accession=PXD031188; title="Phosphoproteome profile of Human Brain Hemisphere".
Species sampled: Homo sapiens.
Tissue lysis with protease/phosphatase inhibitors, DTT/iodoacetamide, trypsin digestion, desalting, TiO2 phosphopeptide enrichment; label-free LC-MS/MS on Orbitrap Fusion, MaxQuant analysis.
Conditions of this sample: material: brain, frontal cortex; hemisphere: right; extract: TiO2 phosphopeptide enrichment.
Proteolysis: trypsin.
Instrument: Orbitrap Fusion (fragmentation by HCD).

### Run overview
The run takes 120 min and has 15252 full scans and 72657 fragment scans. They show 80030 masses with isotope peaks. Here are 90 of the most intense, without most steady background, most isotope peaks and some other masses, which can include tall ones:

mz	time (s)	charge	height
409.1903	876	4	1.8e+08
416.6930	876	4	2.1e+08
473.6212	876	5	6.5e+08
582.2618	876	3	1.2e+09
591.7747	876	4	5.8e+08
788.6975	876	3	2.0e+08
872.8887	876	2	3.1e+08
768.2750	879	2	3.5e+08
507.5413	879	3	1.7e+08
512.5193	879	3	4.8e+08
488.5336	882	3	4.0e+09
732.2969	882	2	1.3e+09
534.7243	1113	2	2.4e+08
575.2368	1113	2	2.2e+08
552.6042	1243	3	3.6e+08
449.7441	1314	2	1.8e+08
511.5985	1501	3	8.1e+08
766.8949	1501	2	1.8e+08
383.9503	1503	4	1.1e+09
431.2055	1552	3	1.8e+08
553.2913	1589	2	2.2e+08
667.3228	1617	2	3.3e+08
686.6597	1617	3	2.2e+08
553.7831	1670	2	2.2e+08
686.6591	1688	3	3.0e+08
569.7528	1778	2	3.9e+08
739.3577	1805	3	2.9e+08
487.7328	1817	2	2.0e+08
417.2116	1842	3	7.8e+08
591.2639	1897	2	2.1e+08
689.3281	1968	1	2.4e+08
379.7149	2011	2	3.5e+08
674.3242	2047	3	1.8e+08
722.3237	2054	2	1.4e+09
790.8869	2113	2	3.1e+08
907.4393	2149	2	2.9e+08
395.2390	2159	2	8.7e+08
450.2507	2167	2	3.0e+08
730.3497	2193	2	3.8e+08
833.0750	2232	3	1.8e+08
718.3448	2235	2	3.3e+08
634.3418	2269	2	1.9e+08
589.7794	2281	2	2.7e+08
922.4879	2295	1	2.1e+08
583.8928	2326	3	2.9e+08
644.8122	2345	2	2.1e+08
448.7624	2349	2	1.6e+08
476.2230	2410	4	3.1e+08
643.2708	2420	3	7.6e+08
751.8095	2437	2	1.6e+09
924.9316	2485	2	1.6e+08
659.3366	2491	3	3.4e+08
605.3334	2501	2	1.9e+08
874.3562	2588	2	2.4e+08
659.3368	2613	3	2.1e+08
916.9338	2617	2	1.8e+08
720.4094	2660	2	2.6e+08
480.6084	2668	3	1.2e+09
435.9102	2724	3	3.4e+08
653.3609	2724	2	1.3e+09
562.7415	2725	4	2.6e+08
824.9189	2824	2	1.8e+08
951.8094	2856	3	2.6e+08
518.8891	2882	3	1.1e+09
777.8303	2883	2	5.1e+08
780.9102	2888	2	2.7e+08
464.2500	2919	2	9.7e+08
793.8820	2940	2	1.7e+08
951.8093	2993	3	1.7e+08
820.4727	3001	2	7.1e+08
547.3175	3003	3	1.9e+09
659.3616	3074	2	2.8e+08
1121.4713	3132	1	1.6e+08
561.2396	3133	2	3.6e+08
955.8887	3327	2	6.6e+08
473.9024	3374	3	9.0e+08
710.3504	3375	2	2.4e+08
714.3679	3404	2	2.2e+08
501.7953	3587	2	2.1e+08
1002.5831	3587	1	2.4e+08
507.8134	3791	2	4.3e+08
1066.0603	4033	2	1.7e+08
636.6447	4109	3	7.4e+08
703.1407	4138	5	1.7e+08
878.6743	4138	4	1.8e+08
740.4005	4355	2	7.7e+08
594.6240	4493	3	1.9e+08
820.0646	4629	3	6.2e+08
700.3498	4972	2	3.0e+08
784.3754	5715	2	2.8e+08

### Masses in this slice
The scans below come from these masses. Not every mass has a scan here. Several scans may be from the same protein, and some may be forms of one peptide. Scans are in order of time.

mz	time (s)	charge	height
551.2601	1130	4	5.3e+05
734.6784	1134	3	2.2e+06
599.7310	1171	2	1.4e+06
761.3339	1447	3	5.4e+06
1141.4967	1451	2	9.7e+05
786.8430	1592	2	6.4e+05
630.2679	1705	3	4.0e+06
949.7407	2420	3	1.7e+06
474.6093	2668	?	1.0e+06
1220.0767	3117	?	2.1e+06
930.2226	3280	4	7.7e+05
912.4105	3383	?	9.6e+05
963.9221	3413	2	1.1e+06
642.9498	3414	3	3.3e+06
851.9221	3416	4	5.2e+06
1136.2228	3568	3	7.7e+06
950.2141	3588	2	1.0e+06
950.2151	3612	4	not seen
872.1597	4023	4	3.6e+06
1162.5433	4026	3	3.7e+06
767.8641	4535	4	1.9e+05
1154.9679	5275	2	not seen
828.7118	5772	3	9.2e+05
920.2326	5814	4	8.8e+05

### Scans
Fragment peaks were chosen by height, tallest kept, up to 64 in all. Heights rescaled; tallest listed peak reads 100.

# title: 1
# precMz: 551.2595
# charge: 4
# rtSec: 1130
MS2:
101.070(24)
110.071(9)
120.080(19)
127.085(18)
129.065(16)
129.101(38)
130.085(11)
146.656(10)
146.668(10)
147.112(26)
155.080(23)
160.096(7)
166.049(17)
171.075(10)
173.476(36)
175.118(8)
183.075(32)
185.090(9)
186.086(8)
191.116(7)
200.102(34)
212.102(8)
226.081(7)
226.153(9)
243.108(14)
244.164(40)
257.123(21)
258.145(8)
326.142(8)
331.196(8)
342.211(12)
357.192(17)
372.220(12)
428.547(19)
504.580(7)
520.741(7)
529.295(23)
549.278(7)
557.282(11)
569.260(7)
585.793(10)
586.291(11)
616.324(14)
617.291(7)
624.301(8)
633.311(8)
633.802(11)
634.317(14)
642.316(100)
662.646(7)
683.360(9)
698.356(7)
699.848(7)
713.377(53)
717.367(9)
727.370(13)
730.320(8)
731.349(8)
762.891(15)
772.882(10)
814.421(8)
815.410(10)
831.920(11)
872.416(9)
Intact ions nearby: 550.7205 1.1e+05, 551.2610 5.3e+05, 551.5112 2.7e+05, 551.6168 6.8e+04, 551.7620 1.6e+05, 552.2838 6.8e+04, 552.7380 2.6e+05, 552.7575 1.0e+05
Marked peaks: 713.377 y7+, 244.164 y2+, 129.101 y1-H2O+, 200.102 b2+, 183.075 b2-NH3+, 147.112 y1+, 101.070 Q immonium, 529.295 y5+, 257.123 b3+, 357.192 y7++, 243.108 QGG internal, 616.324 y6+, 130.085 y1-NH3+, 831.920 y16-H3PO4++, 110.071 H immonium, 226.153 y2-H2O+, 717.367 y14-H3PO4++, 814.421 y8+, 326.142 SHT internal, 331.196 y3+
Sequence: AQGGQTQS[+79.9663]PTKSHTPSPTSPK
P(correct): 80%
Runners-up: AQGGQTQSPTKS[+79.9663]HTPSPTSPK (confidence 10%); AQGGQTQSPT[+79.9663]KSHTPSPTSPK (confidence 10%)
The fragments leave the site open.
Protein: Adenylyl cyclase-associated protein 2 (CAP2, P40123)

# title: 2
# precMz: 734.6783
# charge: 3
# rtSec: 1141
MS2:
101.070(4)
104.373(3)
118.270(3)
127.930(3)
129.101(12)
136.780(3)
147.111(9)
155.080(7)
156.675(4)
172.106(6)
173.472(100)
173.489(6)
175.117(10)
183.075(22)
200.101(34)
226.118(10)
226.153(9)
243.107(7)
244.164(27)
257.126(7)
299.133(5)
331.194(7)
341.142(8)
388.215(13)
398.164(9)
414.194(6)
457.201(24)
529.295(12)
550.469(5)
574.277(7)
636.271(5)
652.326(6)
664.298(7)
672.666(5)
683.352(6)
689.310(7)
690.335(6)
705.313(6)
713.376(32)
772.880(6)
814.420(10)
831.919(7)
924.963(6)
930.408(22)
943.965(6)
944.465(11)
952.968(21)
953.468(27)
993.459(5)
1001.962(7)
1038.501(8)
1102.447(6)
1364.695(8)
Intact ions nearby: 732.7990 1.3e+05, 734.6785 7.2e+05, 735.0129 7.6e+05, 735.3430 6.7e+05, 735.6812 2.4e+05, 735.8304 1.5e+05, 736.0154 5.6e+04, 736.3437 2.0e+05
Marked peaks: 200.101 b2+, 713.376 y7+, 953.468 y19-H3PO4++ 13C, 244.164 y2+, 183.075 b2-NH3+, 952.968 y19-H3PO4++, 129.101 y1-H2O+, 529.295 y5+, 814.420 y8+, 147.111 y1+, 226.153 y2-H2O+, 1364.695 y13+, 1038.501 y10+, 1001.962 y19++, 243.107 QGG internal, 331.194 y3+, 831.919 y16-H3PO4++, 257.126 b3+, 172.106 a2+, 993.459 y19-NH3++, 101.070 Q immonium
Sequence: AQGGQTQS[+79.9663]PTKSHTPSPTSPK
P(correct): 80%
Runners-up: AQGGQT[+79.9663]QSPTKSHTPSPTSPK (confidence 15%)
The fragments leave the site open.
Protein: Adenylyl cyclase-associated protein 2 (CAP2, P40123)

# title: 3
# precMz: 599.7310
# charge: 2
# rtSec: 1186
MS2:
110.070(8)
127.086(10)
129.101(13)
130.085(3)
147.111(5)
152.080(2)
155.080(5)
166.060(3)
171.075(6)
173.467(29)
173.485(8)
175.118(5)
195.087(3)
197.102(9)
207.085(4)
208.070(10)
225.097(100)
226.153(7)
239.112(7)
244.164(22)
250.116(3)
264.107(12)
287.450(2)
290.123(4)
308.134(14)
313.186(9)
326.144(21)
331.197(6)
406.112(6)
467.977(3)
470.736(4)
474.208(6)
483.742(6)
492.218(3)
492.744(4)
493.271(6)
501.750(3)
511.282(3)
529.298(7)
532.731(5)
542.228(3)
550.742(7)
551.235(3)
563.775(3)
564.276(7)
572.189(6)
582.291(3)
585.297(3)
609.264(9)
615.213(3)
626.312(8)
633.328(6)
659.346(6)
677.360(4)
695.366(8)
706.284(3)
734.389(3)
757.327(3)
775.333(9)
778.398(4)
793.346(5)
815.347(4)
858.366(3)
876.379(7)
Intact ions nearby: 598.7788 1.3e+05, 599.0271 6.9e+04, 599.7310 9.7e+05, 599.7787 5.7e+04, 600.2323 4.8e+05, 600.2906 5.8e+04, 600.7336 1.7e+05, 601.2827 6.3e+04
Marked peaks: 225.097 b2+, 244.164 y2+, 308.134 b3-H3PO4+, 129.101 y1-H2O+, 197.102 a2+, 313.186 y3-H3PO4+, 775.333 y7-H2O+, 609.264 y5+, 695.366 y7-H3PO4+, 110.070 H immonium, 226.153 y2-H2O+, 876.379 y8-H3PO4+, 550.742 prec-H3PO4++, 572.189 b5-H2O+, 406.112 b3+, 793.346 y7+, 147.111 y1+, 207.085 b2-H2O+, 492.218 b5-H3PO4+, 511.282 y5-H3PO4+, 130.085 y1-NH3+
Sequence: SHT[+79.9663]PSPTS[+79.9663]PK
P(correct): 45%
Runners-up: SHT[+79.9663]PS[+79.9663]PTSPK (confidence 35%); SHT[+79.9663]PSPT[+79.9663]SPK (confidence 15%)
The fragments leave the site open.
Protein: Adenylyl cyclase-associated protein 2 (CAP2, P40123)

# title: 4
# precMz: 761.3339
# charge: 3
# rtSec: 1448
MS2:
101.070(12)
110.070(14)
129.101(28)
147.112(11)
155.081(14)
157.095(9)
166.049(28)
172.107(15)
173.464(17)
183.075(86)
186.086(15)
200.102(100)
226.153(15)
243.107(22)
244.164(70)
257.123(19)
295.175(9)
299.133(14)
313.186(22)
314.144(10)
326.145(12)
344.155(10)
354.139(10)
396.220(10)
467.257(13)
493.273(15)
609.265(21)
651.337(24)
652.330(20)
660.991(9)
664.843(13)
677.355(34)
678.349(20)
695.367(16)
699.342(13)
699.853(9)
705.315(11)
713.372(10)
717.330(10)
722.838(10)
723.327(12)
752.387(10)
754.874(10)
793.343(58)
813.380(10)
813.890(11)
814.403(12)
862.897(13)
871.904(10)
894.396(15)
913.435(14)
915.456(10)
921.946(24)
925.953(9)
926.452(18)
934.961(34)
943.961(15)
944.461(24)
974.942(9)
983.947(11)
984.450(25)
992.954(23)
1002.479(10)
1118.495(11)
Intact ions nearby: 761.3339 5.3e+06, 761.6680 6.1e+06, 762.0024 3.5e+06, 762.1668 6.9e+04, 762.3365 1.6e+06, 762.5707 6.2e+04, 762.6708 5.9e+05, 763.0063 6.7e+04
Marked peaks: 200.102 b2+, 183.075 b2-NH3+, 244.164 y2+, 793.343 y7+, 129.101 y1-H2O+, 992.954 y19-H3PO4++, 313.186 y3-H3PO4+, 243.107 QGG internal, 609.265 y5+, 257.123 b3+, 695.367 y7-H3PO4+, 226.153 y2-H2O+, 172.107 a2+, 186.086 QG internal, 894.396 y8+, 110.070 H immonium, 101.070 Q immonium, 326.145 SHT internal, 1118.495 y10+, 147.112 y1+, 871.904 y16-H3PO4++, 344.155 GGQT internal, 722.838 y13++, 314.144 b4+, 157.095 y3-H3PO4++
Sequence: AQGGQTQS[+79.9663]PTKSHTPSPTS[+79.9663]PK
P(correct): 85%
Runners-up: AQGGQT[+79.9663]QSPTKSHTPSPTS[+79.9663]PK (confidence 10%)
The fragments leave the site open.
Protein: Adenylyl cyclase-associated protein 2 (CAP2, P40123)

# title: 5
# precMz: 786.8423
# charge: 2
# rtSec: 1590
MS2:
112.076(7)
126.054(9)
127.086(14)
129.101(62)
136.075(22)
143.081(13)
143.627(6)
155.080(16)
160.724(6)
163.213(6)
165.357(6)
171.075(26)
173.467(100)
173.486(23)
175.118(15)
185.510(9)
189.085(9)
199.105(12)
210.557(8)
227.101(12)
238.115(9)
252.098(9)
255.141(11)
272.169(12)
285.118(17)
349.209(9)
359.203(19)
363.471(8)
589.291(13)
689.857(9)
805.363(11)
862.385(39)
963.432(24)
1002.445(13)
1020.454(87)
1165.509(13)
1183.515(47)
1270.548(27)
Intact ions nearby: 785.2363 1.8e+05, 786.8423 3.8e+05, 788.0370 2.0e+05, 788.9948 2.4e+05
Marked peaks: 1020.454 y10+, 1183.515 y11+, 862.385 y8+, 1270.548 y12+, 171.075 ST-H2O internal, 963.432 y9+, 136.075 Y immonium, 359.203 y3+, 285.118 b4-H2O+, 175.118 y1+, 1002.445 y10-H2O+, 589.291 y5+, 1165.509 y11-H2O+, 272.169 y2+, 805.363 y7+, 255.141 y2-NH3+, 189.085 ST internal
Sequence: GGSTSYGTGSETESPR
P(correct): 99%
Protein: Fibrinogen alpha chain (FGA, P02671)

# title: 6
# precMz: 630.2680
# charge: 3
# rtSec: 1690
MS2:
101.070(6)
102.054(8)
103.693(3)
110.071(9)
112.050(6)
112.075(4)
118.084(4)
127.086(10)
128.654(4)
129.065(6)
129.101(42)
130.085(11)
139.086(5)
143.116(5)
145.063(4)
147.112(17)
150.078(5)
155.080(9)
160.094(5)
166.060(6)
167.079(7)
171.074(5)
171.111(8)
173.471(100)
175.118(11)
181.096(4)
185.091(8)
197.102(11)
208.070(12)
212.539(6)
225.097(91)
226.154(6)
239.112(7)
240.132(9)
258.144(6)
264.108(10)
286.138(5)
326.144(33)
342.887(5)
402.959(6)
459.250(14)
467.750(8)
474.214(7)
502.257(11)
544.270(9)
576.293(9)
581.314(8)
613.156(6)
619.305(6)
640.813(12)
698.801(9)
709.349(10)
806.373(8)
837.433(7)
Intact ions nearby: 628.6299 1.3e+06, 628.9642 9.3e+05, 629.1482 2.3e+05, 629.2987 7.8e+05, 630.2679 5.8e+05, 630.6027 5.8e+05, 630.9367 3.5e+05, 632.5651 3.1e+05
Marked peaks: 225.097 b2+, 129.101 y1-H2O+, 326.144 b3+, 147.112 y1+, 459.250 y4+, 502.257 y9-H3PO4++, 130.085 y1-NH3+, 197.102 a2+, 709.349 y6+, 110.071 H immonium, 467.750 y8++, 837.433 y7+, 101.070 Q immonium, 258.144 y2-NH3+
Sequence: SHTPS[+79.9663]PTS[+79.9663]PKSYPSQK
P(correct): 80%
Runners-up: SHTPSPT[+79.9663]S[+79.9663]PKSYPSQK (confidence 15%)
The fragments leave the site open.
Protein: Adenylyl cyclase-associated protein 2 (CAP2, P40123)

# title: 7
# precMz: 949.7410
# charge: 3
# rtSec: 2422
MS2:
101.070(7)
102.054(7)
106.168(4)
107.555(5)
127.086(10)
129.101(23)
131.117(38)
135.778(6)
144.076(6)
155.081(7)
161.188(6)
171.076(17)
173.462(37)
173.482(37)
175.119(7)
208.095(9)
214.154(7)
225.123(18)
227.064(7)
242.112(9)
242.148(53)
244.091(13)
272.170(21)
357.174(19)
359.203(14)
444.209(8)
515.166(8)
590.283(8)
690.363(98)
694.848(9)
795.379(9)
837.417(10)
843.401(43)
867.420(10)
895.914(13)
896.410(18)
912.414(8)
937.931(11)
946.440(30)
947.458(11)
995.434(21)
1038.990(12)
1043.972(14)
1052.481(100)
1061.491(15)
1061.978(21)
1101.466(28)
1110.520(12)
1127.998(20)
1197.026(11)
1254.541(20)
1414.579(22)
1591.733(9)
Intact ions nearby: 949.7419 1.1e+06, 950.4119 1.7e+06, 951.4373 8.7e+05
Marked peaks: 1052.481 y20-H3PO4++, 690.363 y6+, 242.148 b2+, 946.440 y18-H3PO4++, 1101.466 y20++, 995.434 y18++, 272.170 y2+, 1254.541 y24-H3PO4++, 357.174 b3+, 225.123 b2-NH3+, 896.410 y17-H3PO4++ 13C, 359.203 y3+, 895.914 y17-H3PO4++, 244.091 QD internal, 1197.026 y23-H3PO4++, 867.420 y16-H3PO4++, 694.848 y13-H3PO4++, 444.209 b4+, 101.070 Q immonium, 175.119 y1+, 214.154 a2+, 102.054 E immonium
Sequence: LQDSSDPDTGSEEEGSSRLS[+79.9663]PPHSPR
P(correct): 65%
Runners-up: LQDSSDPDTGSEEEGSS[+79.9663]RLSPPHSPR (confidence 10%); LQDSSDPDTGSEEEGS[+79.9663]SRLSPPHSPR (confidence 10%)
The fragments leave the site open.
Protein: Rho guanine nucleotide exchange factor 2 (ARHGEF2, Q92974)

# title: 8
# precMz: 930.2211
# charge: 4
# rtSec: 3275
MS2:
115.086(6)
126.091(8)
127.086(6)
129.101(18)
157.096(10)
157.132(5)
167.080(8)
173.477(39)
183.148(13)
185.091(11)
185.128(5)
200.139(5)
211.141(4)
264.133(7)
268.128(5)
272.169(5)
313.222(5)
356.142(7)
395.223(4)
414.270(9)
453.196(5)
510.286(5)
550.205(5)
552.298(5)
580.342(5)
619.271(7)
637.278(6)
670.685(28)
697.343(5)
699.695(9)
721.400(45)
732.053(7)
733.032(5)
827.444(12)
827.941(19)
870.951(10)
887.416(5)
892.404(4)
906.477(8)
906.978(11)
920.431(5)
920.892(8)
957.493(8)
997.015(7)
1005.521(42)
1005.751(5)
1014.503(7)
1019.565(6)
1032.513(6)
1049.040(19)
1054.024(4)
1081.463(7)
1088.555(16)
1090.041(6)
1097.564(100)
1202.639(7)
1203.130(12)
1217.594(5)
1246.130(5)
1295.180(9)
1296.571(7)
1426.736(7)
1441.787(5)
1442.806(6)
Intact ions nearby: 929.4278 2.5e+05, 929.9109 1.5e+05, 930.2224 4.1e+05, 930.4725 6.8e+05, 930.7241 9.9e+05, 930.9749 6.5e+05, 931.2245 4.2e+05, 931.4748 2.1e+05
Marked peaks: 721.400 y14++, 1005.521 y20++, 670.685 y20+++, 827.941 y16++ 13C, 1088.555 y22-H3PO4++, 827.444 y16++, 906.978 y18++ 13C, 870.951 y17++, 414.270 b4+, 906.477 y18++, 997.015 y20-NH3++, 356.142 PEE internal, 1426.736 b14-H2O+, 637.278 PSPPEE internal, 1019.565 y10+, 1032.513 b10-H2O+, 1090.041 b22-H3PO4++, 272.169 y2+, 510.286 y10++, 157.132 a2+, 1217.594 b12-NH3+, 1441.787 y14+, 453.196 PPEE internal, 185.128 b2+, 580.342 b6-H2O+, 313.222 b3+, 395.223 PSPL internal
Sequence: IAKTPSPPEEPSPLPS[+79.9663]PTASPN[+0.9840]HTLAPASPAPARPR
P(correct): 85%
Protein: Amphiphysin (AMPH, P49418)

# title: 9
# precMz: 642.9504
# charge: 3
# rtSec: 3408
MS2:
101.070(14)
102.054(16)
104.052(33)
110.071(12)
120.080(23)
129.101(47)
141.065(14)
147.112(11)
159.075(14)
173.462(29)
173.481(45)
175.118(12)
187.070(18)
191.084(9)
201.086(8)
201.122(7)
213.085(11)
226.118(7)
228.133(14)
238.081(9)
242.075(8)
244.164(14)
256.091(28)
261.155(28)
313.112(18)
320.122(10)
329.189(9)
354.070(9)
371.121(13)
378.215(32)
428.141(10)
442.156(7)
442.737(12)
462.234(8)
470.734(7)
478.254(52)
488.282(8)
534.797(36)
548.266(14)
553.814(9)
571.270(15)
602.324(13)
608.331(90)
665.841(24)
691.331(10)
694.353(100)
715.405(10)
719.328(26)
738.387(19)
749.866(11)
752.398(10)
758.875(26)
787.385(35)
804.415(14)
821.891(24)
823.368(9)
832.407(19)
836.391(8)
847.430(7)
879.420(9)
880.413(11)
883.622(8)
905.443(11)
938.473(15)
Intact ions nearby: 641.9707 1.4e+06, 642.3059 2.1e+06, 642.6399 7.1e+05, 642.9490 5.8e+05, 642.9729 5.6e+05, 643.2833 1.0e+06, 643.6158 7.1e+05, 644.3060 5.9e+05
Marked peaks: 694.353 y14++, 608.331 y12++, 478.254 y10++, 534.797 y11++, 787.385 y16++, 378.215 y8++, 256.091 b3-H3PO4+, 758.875 y15++, 821.891 y17-H3PO4++, 665.841 y13++, 120.080 F immonium, 187.070 b2+, 313.112 b4-H3PO4+, 102.054 E immonium, 938.473 y10-NH3+, 159.075 a2+, 175.118 y1+, 442.737 y9++, 749.866 y15-H2O++, 320.122 GDF internal, 354.070 b3+, 329.189 y3+, 201.086 AE internal, 442.156 b5-H3PO4+
Sequence: ADS[+79.9663]GEGDFLAEGGGVRGPR
P(correct): 99%
Protein: Fibrinogen alpha chain (FGA, P02671)

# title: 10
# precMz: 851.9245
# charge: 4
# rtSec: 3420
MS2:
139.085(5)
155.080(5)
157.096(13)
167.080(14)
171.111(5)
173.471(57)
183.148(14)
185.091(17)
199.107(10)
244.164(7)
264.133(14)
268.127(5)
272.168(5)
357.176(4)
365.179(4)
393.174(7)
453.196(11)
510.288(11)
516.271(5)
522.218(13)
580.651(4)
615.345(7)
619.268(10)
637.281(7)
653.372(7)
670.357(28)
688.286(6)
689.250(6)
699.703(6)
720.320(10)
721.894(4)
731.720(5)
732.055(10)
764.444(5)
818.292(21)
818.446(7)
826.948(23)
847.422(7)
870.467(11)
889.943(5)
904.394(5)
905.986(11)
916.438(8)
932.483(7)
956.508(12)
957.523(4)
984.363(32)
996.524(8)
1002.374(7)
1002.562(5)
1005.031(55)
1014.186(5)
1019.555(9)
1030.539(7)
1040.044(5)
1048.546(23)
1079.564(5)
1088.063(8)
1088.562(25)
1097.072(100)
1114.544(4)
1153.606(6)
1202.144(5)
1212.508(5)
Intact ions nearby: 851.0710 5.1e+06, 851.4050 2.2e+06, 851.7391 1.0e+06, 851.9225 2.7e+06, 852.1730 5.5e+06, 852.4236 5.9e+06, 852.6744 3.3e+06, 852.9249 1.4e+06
Against scan 8, this peptide measures about 313.19 Da lighter. The peaks in common include scan 8's y2+, y10+ and y10++.
Marked peaks: 1097.072 y22++, 1005.031 y20++, 984.363 b9-H2O+, 670.357 y20+++, 1088.562 y22-NH3++, 826.948 y16++, 1048.546 y21++, 818.292 b7+, 185.091 PS internal, 167.080 PS-H2O internal, 157.096 PS-CO internal, 956.508 y19++, 905.986 y18++, 453.196 PPEE internal, 870.467 y17++, 510.288 y10++, 732.055 y22+++ 13C, 199.107 b2+, 720.320 b7-H3PO4+, 1019.555 y10+, 996.524 y20-NH3++, 1088.063 y22-H2O++, 637.281 PPEEPS internal, 1002.374 b9+, 847.422 prec-H2O++++, 818.446 y16-NH3++, 689.250 b6+, 1153.606 y23++, 171.111 a2+, 904.394 b9-H3PO4+, 764.444 y7+, 1212.508 b11+, 1040.044 y21-NH3++, 268.127 b3-H3PO4+, 272.168 y2+, 1202.144 y24++, 731.720 y22+++, 1114.544 b11-H3PO4+, 580.651 y17+++, 365.179 b4-H3PO4+, 357.176 SPTA internal
Sequence: TPS[+79.9663]PPEEPSPLPSPTASPNHTLAPASPAPARPR
P(correct): 90%
Runners-up: T[+79.9663]PSPPEEPSPLPSPTASPNHTLAPASPAPARPR (confidence 5%)
The fragments leave the site open.
Protein: Amphiphysin (AMPH, P49418)

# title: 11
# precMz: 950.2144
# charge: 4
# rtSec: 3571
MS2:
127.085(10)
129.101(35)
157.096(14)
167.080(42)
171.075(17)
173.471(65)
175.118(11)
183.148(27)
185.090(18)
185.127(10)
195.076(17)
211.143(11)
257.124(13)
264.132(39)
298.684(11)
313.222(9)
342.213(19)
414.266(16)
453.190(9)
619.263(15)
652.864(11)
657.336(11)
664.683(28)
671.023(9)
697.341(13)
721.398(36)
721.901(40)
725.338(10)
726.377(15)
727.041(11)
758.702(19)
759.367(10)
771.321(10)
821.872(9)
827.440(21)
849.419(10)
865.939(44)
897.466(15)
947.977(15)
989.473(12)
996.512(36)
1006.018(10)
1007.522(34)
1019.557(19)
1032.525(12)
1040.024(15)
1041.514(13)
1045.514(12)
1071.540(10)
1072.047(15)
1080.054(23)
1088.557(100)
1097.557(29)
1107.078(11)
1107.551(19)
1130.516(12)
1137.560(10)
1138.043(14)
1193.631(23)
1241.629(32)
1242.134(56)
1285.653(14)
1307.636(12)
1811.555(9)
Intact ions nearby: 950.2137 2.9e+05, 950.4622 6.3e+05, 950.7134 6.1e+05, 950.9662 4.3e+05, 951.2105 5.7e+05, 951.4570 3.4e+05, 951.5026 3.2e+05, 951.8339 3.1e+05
Against scan 8, this peptide measures about 79.97 Da heavier. Recurring here: that scan's b2+, b3+, b4+, y10+, y14++ and y16++. Shifted by that mass, divided by the ion's charge: scan 8's y20++ to 1045.514, y20+++ to 697.341.
Marked peaks: 1088.557 y22-H3PO4++, 721.901 y14++ 13C, 721.398 y14++, 996.512 y20-H3PO4++, 1193.631 y24-H3PO4++, 827.440 y16++, 758.702 y22+++, 1019.557 y10+, 414.266 b4+, 947.977 y19-H3PO4++, 897.466 y18-H3PO4++, 1040.024 y21-H3PO4++, 1285.653 y26-H3PO4++, 697.341 y20+++, 1045.514 y20++, 989.473 b19++, 1032.525 b10-H3PO4+, 1130.516 b10+, 175.118 y1+, 652.864 y13++, 657.336 b13-H3PO4++, 298.684 y5++, 185.127 b2+, 1137.560 y22++, 313.222 b3+
Sequence: IAKTPS[+79.9663]PPEEPSPLPSPTAS[+79.9663]PN[+0.9840]HTLAPASPAPARPR
P(correct): 90%
Protein: Amphiphysin (AMPH, P49418)

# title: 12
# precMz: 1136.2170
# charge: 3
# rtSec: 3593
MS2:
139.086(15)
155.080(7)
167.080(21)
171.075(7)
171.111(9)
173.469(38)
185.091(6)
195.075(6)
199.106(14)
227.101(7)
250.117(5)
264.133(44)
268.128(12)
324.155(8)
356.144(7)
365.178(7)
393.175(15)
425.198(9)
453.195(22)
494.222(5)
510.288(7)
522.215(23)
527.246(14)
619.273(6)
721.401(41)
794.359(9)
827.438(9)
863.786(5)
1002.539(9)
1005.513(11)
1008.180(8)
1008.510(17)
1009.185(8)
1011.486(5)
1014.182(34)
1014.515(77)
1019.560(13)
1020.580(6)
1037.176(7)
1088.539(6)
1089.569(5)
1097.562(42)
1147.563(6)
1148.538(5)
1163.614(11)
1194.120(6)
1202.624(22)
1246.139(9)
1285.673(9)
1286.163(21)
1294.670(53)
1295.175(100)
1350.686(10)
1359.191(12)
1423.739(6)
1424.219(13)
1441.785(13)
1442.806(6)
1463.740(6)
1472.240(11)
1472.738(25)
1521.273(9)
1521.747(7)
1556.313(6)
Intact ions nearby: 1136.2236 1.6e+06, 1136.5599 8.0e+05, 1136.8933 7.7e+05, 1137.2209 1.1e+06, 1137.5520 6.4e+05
Marked peaks: 721.401 y14++, 1286.163 y25++, 199.106 b2+, 1441.785 y14+, 1019.560 y10+, 268.128 b3-H2O+, 1005.513 y20++, 1285.673 y26-H3PO4++, 827.438 y16++, 1002.539 y10-NH3+, 171.111 a2+, 510.288 y10++, 365.178 b4-H2O+, 1088.539 y22-H3PO4++, 1194.120 y23++
Sequence: TPSPPEEPSPLPS[+79.9663]PTASPN[+0.9840]HTLAPASPAPARPR selected as M+1
P(correct): 80%
Protein: Amphiphysin (AMPH, P49418), if the peptide is right

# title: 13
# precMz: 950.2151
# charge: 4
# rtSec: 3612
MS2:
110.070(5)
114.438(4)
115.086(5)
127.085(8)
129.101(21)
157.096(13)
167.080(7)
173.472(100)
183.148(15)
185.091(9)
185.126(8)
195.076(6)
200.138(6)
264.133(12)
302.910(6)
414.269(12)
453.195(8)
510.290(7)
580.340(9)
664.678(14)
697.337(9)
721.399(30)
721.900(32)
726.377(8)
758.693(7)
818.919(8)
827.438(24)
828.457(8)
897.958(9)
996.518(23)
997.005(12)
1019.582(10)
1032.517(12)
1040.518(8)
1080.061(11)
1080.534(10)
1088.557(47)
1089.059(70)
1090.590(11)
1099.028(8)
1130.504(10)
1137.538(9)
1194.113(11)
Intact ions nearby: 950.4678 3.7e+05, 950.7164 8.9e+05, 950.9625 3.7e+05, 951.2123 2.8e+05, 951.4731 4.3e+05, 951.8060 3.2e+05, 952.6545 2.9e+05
The same precursor as scan 11. A modification may sit on another residue here, which would move the fragments between the two sites. Shared peaks include that scan's b2+, b4+, b10+, y14++, y16++, y22++ and y22+++.
Marked peaks: 1089.059 y22-H3PO4++ 13C, 1088.557 y22-H3PO4++, 721.900 y14++ 13C, 721.399 y14++, 827.438 y16++, 996.518 y20-H2O++, 157.096 PS-CO internal, 1032.517 b10-H3PO4+, 997.005 y20-NH3++, 414.269 b4+, 1194.113 y23++, 1090.590 y11+, 1130.504 b10+, 1019.582 y10+, 1080.534 y21-NH3++, 185.091 PS internal, 1137.538 y22++, 580.340 b6-H3PO4+, 897.958 y18-NH3++, 697.337 b13-H2O++, 818.919 y16-NH3++, 453.195 PPEE internal, 185.126 b2+, 758.693 y22+++, 167.080 PS-H2O internal, 510.290 y10++, 200.138 AK internal, 110.070 H immonium
Sequence: IAKTPS[+79.9663]PPEEPSPLPS[+79.9663]PTASPN[+0.9840]HTLAPASPAPARPR
P(correct): 90%
Protein: Amphiphysin (AMPH, P49418)

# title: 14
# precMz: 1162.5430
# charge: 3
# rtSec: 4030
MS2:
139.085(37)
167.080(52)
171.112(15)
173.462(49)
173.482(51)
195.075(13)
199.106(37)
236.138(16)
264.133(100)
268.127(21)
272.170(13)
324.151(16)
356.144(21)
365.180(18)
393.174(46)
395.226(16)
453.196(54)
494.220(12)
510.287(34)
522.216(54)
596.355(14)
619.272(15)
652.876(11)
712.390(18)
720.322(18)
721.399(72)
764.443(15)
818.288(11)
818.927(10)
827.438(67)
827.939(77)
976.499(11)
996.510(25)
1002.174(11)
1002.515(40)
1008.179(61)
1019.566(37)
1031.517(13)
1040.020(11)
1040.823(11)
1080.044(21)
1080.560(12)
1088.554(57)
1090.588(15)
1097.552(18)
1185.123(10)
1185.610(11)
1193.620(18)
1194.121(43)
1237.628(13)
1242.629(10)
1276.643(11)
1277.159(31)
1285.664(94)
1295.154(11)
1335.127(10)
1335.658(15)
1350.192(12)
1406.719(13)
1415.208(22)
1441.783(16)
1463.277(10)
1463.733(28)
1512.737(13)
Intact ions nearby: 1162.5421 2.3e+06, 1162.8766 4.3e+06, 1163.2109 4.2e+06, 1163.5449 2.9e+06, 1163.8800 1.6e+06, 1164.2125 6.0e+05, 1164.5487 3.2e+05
Against scan 10, this peptide measures about 80.94 Da heavier. The peaks in common include that scan's b2+, b7+, y2+, y7+, y10+ and y10++. Moved by the same mass, divided by the ion's charge: scan 10's y24++ to 1242.629.
Marked peaks: 1285.664 y26-H3PO4++, 827.939 y16++ 13C, 721.399 y14++, 827.438 y16++, 1088.554 y22-H3PO4++, 453.196 PPEE internal, 1194.121 y23++, 1019.566 y10+, 199.106 b2+, 510.287 y10++, 1277.159 y25-H2O++, 1463.733 y28++, 996.510 y20-H3PO4++, 268.127 b3-H3PO4+, 1080.044 y21-H2O++, 356.144 PEE internal, 1193.620 y24-H3PO4++, 365.180 b4-H3PO4+, 720.322 b7-H3PO4+, 712.390 y14-H2O++, 324.151 PPE internal, 1441.783 y14+, 395.226 PSPL internal, 1090.588 y11+, 171.112 a2+, 764.443 y7+, 596.355 y5+, 272.170 y2+, 1350.192 y27-H3PO4++, 818.288 b7+, 1040.020 y21-H3PO4++, 652.876 y13++, 818.927 y16-NH3++, 1242.629 y24++
Sequence: TPS[+79.9663]PPEEPSPLPSPT[+79.9663]ASPN[+0.9840]HTLAPASPAPARPR
P(correct): 90%
Protein: Amphiphysin (AMPH, P49418)

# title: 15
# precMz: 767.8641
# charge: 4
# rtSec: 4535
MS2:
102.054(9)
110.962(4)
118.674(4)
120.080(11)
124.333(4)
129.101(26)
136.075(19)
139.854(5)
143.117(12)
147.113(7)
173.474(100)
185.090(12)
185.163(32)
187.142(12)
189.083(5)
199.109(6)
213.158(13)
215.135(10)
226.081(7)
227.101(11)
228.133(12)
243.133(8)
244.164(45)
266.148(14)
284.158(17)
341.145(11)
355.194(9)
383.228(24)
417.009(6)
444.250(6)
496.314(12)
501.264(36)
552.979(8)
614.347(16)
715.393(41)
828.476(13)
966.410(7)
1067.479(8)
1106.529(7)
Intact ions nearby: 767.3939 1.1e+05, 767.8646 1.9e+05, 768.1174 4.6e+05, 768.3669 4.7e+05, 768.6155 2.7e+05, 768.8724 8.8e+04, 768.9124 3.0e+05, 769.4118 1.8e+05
Marked peaks: 244.164 y2+, 715.393 y7+, 501.264 y5+, 185.163 a2+, 129.101 y1-H2O+, 383.228 PSVV internal, 284.158 PSV internal, 614.347 y6+, 266.148 PSV-H2O internal, 828.476 y8+, 213.158 b2+, 496.314 b5+, 102.054 E immonium, 355.194 y3-H2O+, 1067.479 y20-H3PO4++, 147.113 y1+
Sequence: VIPSVVIEPAS[+79.9663]N[+0.9840]HEEEGENEITIGAEPK
P(correct): 50%
Runners-up: VIPSVVIEPAS[+79.9663]NHEEEGEN[+0.9840]EITIGAEPK (confidence 40%)
Protein: Amphiphysin (AMPH, P49418)

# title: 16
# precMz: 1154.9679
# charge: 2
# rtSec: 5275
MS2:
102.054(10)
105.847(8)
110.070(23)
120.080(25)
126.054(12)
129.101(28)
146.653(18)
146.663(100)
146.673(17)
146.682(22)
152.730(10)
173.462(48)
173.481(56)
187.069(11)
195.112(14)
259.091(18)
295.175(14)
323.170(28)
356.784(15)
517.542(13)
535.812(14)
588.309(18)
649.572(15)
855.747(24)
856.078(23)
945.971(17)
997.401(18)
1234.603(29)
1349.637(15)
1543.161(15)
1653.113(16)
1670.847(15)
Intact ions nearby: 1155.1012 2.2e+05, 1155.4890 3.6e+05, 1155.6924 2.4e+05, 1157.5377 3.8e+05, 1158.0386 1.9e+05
Marked peaks: no assignments
Sequence: unknown

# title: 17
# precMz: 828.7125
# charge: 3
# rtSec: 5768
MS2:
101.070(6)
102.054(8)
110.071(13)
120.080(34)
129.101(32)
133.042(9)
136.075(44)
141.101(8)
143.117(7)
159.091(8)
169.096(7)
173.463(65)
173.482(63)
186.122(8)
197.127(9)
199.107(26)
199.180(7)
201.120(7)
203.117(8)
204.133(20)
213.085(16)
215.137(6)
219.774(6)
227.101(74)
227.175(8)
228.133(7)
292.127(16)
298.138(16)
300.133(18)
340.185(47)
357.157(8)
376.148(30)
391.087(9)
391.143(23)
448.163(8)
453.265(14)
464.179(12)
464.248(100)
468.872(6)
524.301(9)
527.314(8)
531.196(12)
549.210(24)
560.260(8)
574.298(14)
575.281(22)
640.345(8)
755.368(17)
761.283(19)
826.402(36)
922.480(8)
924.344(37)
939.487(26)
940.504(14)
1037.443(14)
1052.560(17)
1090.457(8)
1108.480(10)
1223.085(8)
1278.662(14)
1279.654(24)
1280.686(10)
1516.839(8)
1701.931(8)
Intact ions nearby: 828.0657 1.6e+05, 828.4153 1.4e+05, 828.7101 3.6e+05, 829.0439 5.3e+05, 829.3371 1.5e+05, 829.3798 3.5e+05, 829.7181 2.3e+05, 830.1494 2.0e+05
Marked peaks: 464.248 y4+, 340.185 PEI internal, 136.075 Y immonium, 924.344 b8-H3PO4+, 826.402 y7+, 120.080 F immonium, 129.101 y1-H2O+, 376.148 PDY internal, 939.487 y8+, 549.210 b5-H3PO4+, 391.143 b3-H3PO4+, 575.281 y5-NH3+, 204.133 y2+, 761.283 b7-H3PO4+, 755.368 y6+, 298.138 APE internal, 1278.662 y11+, 453.265 PEII internal, 524.301 PEIIA internal, 133.042 C(cam) immonium, 448.163 b4-H3PO4+, 186.122 y2-H2O+, 102.054 E immonium, 101.070 Q immonium
Sequence: T[+79.9663]FC[+57.0215]GTPDYIAPEIIAYQPYGK
P(correct): 70%
Runners-up: TFC[+57.0215]GT[+79.9663]PDYIAPEIIAYQPYGK (confidence 25%)
The fragments leave the site open.
Protein: Protein kinase C gamma type (PRKCG, P05129) (or a close relative)

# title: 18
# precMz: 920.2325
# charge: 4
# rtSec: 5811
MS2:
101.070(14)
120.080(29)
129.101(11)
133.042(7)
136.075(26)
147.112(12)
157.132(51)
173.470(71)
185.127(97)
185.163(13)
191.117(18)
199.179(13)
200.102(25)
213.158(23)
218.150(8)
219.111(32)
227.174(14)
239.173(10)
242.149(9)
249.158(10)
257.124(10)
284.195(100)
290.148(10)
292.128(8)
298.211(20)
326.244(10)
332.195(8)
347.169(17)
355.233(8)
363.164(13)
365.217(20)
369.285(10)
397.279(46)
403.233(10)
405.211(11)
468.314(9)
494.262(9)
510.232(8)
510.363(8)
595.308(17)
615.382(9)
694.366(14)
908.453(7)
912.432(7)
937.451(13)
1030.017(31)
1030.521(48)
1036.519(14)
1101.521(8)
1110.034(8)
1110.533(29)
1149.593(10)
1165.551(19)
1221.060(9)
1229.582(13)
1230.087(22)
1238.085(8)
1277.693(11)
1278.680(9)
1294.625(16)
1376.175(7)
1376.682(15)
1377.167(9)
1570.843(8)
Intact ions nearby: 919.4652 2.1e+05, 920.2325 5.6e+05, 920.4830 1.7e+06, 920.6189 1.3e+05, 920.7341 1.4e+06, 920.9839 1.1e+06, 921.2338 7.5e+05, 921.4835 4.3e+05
Marked peaks: 284.195 b3+, 185.127 b2+, 157.132 a2+, 1030.521 y17++ 13C, 397.279 b4+, 219.111 AF internal, 1030.017 y17++, 120.080 F immonium, 136.075 Y immonium, 200.102 AQ internal, 213.158 LV internal, 1230.087 y20-NH3++ 13C, 365.217 y3+, 298.211 LIA internal, 1165.551 y19-NH3++, 191.117 AF-CO internal, 595.308 y5+, 347.169 FAQ internal, 1294.625 y21++, 1376.682 y22++ 13C, 694.366 y6+, 1036.519 y9+, 101.070 Q immonium, 227.174 LI internal, 1229.582 y20-NH3++, 199.179 LI-CO internal, 363.164 AQY internal, 937.451 y8+, 185.163 LV-CO internal, 147.112 y1+, 1277.693 y11+, 129.101 y1-H2O+, 405.211 QYL internal, 369.285 a4+, 403.233 IAFA internal, 1149.593 y10+, 257.124 QQ internal, 326.244 LVL internal, 290.148 AFA internal, 494.262 y4+, 242.149 LQ internal, 332.195 IAF internal, 1110.034 y18++, 292.128 QY internal, 218.150 y2+, 1238.085 y20++, 1101.521 y18-NH3++, 510.363 b5+, 510.232 FAQY internal, 1570.843 y13+, 133.042 C(cam) immonium, 1376.175 y22++
Sequence: ALVLIAFAQYLQQC[+57.0215]PFEDH[+57.0215]VKLVNEVTEFAK
P(correct): 55%
Runners-up: ALVLIAFAQYLQQC[+57.0215]PFE[+57.0215]DHVKLVNEVTEFAK (confidence 10%)
The fragments leave the site open.
Protein: Albumin (ALB, P02768), if the peptide is right

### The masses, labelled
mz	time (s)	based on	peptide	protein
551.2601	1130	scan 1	AQGGQTQS[+79.9663]PTKSHTPSPTSPK (site uncertain)	CAP2
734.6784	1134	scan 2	AQGGQTQS[+79.9663]PTKSHTPSPTSPK (site uncertain)	CAP2
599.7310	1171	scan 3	SHT[+79.9663]PSPTS[+79.9663]PK (site uncertain)	CAP2
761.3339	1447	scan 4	AQGGQTQS[+79.9663]PTKSHTPSPTS[+79.9663]PK (site uncertain)	CAP2
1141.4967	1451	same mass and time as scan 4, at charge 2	AQGGQTQS[+79.9663]PTKSHTPSPTS[+79.9663]PK (site uncertain)	CAP2
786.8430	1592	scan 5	GGSTSYGTGSETESPR	FGA
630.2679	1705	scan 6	SHTPS[+79.9663]PTS[+79.9663]PKSYPSQK (site uncertain)	CAP2
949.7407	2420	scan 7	LQDSSDPDTGSEEEGSSRLS[+79.9663]PPHSPR (site uncertain)	ARHGEF2
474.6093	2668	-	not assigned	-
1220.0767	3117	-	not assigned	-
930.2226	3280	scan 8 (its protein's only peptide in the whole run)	IAKTPSPPEEPSPLPS[+79.9663]PTASPN[+0.9840]HTLAPASPAPARPR	AMPH (rests on one peptide)
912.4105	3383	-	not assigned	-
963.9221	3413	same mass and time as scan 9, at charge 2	ADS[+79.9663]GEGDFLAEGGGVRGPR	FGA
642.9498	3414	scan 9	ADS[+79.9663]GEGDFLAEGGGVRGPR	FGA
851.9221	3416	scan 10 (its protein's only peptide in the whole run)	TPS[+79.9663]PPEEPSPLPSPTASPNHTLAPASPAPARPR (site uncertain)	AMPH (rests on one peptide)
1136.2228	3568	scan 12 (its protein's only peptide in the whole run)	TPSPPEEPSPLPS[+79.9663]PTASPN[+0.9840]HTLAPASPAPARPR selected as M+1 (uncertain)	AMPH, if the peptide is right (rests on one peptide)
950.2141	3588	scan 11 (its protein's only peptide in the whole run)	IAKTPS[+79.9663]PPEEPSPLPSPTAS[+79.9663]PN[+0.9840]HTLAPASPAPARPR	AMPH (rests on one peptide)
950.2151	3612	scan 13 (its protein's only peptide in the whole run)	IAKTPS[+79.9663]PPEEPSPLPS[+79.9663]PTASPN[+0.9840]HTLAPASPAPARPR	AMPH (rests on one peptide)
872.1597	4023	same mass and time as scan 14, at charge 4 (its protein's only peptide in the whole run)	TPS[+79.9663]PPEEPSPLPSPT[+79.9663]ASPN[+0.9840]HTLAPASPAPARPR	AMPH (rests on one peptide)
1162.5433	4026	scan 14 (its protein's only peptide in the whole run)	TPS[+79.9663]PPEEPSPLPSPT[+79.9663]ASPN[+0.9840]HTLAPASPAPARPR	AMPH (rests on one peptide)
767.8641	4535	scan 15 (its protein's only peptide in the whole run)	VIPSVVIEPAS[+79.9663]N[+0.9840]HEEEGENEITIGAEPK (uncertain)	AMPH (rests on one peptide)
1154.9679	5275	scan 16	not assigned	-
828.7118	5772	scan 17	T[+79.9663]FC[+57.0215]GTPDYIAPEIIAYQPYGK (site uncertain)	PRKCG (or a close relative)
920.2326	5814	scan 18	ALVLIAFAQYLQQC[+57.0215]PFEDH[+57.0215]VKLVNEVTEFAK (uncertain)	ALB, if the peptide is right

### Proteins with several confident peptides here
- Scans 1, 2, 3, 4 and 6: 3 peptides of Adenylyl cyclase-associated protein 2 (CAP2, P40123). These scans cover residues 294-320 of its 477 residues.
- Scans 5 and 9: 2 peptides of Fibrinogen alpha chain (FGA, P02671). These scans cover residues 20-38 and 272-287 of its 866 residues.
- Scans 8, 10, 11, 13, 14 and 15: 3 peptides of Amphiphysin (AMPH, P49418). These scans cover residues 257-292 and 539-566 of its 695 residues. Scan 12 may belong here too.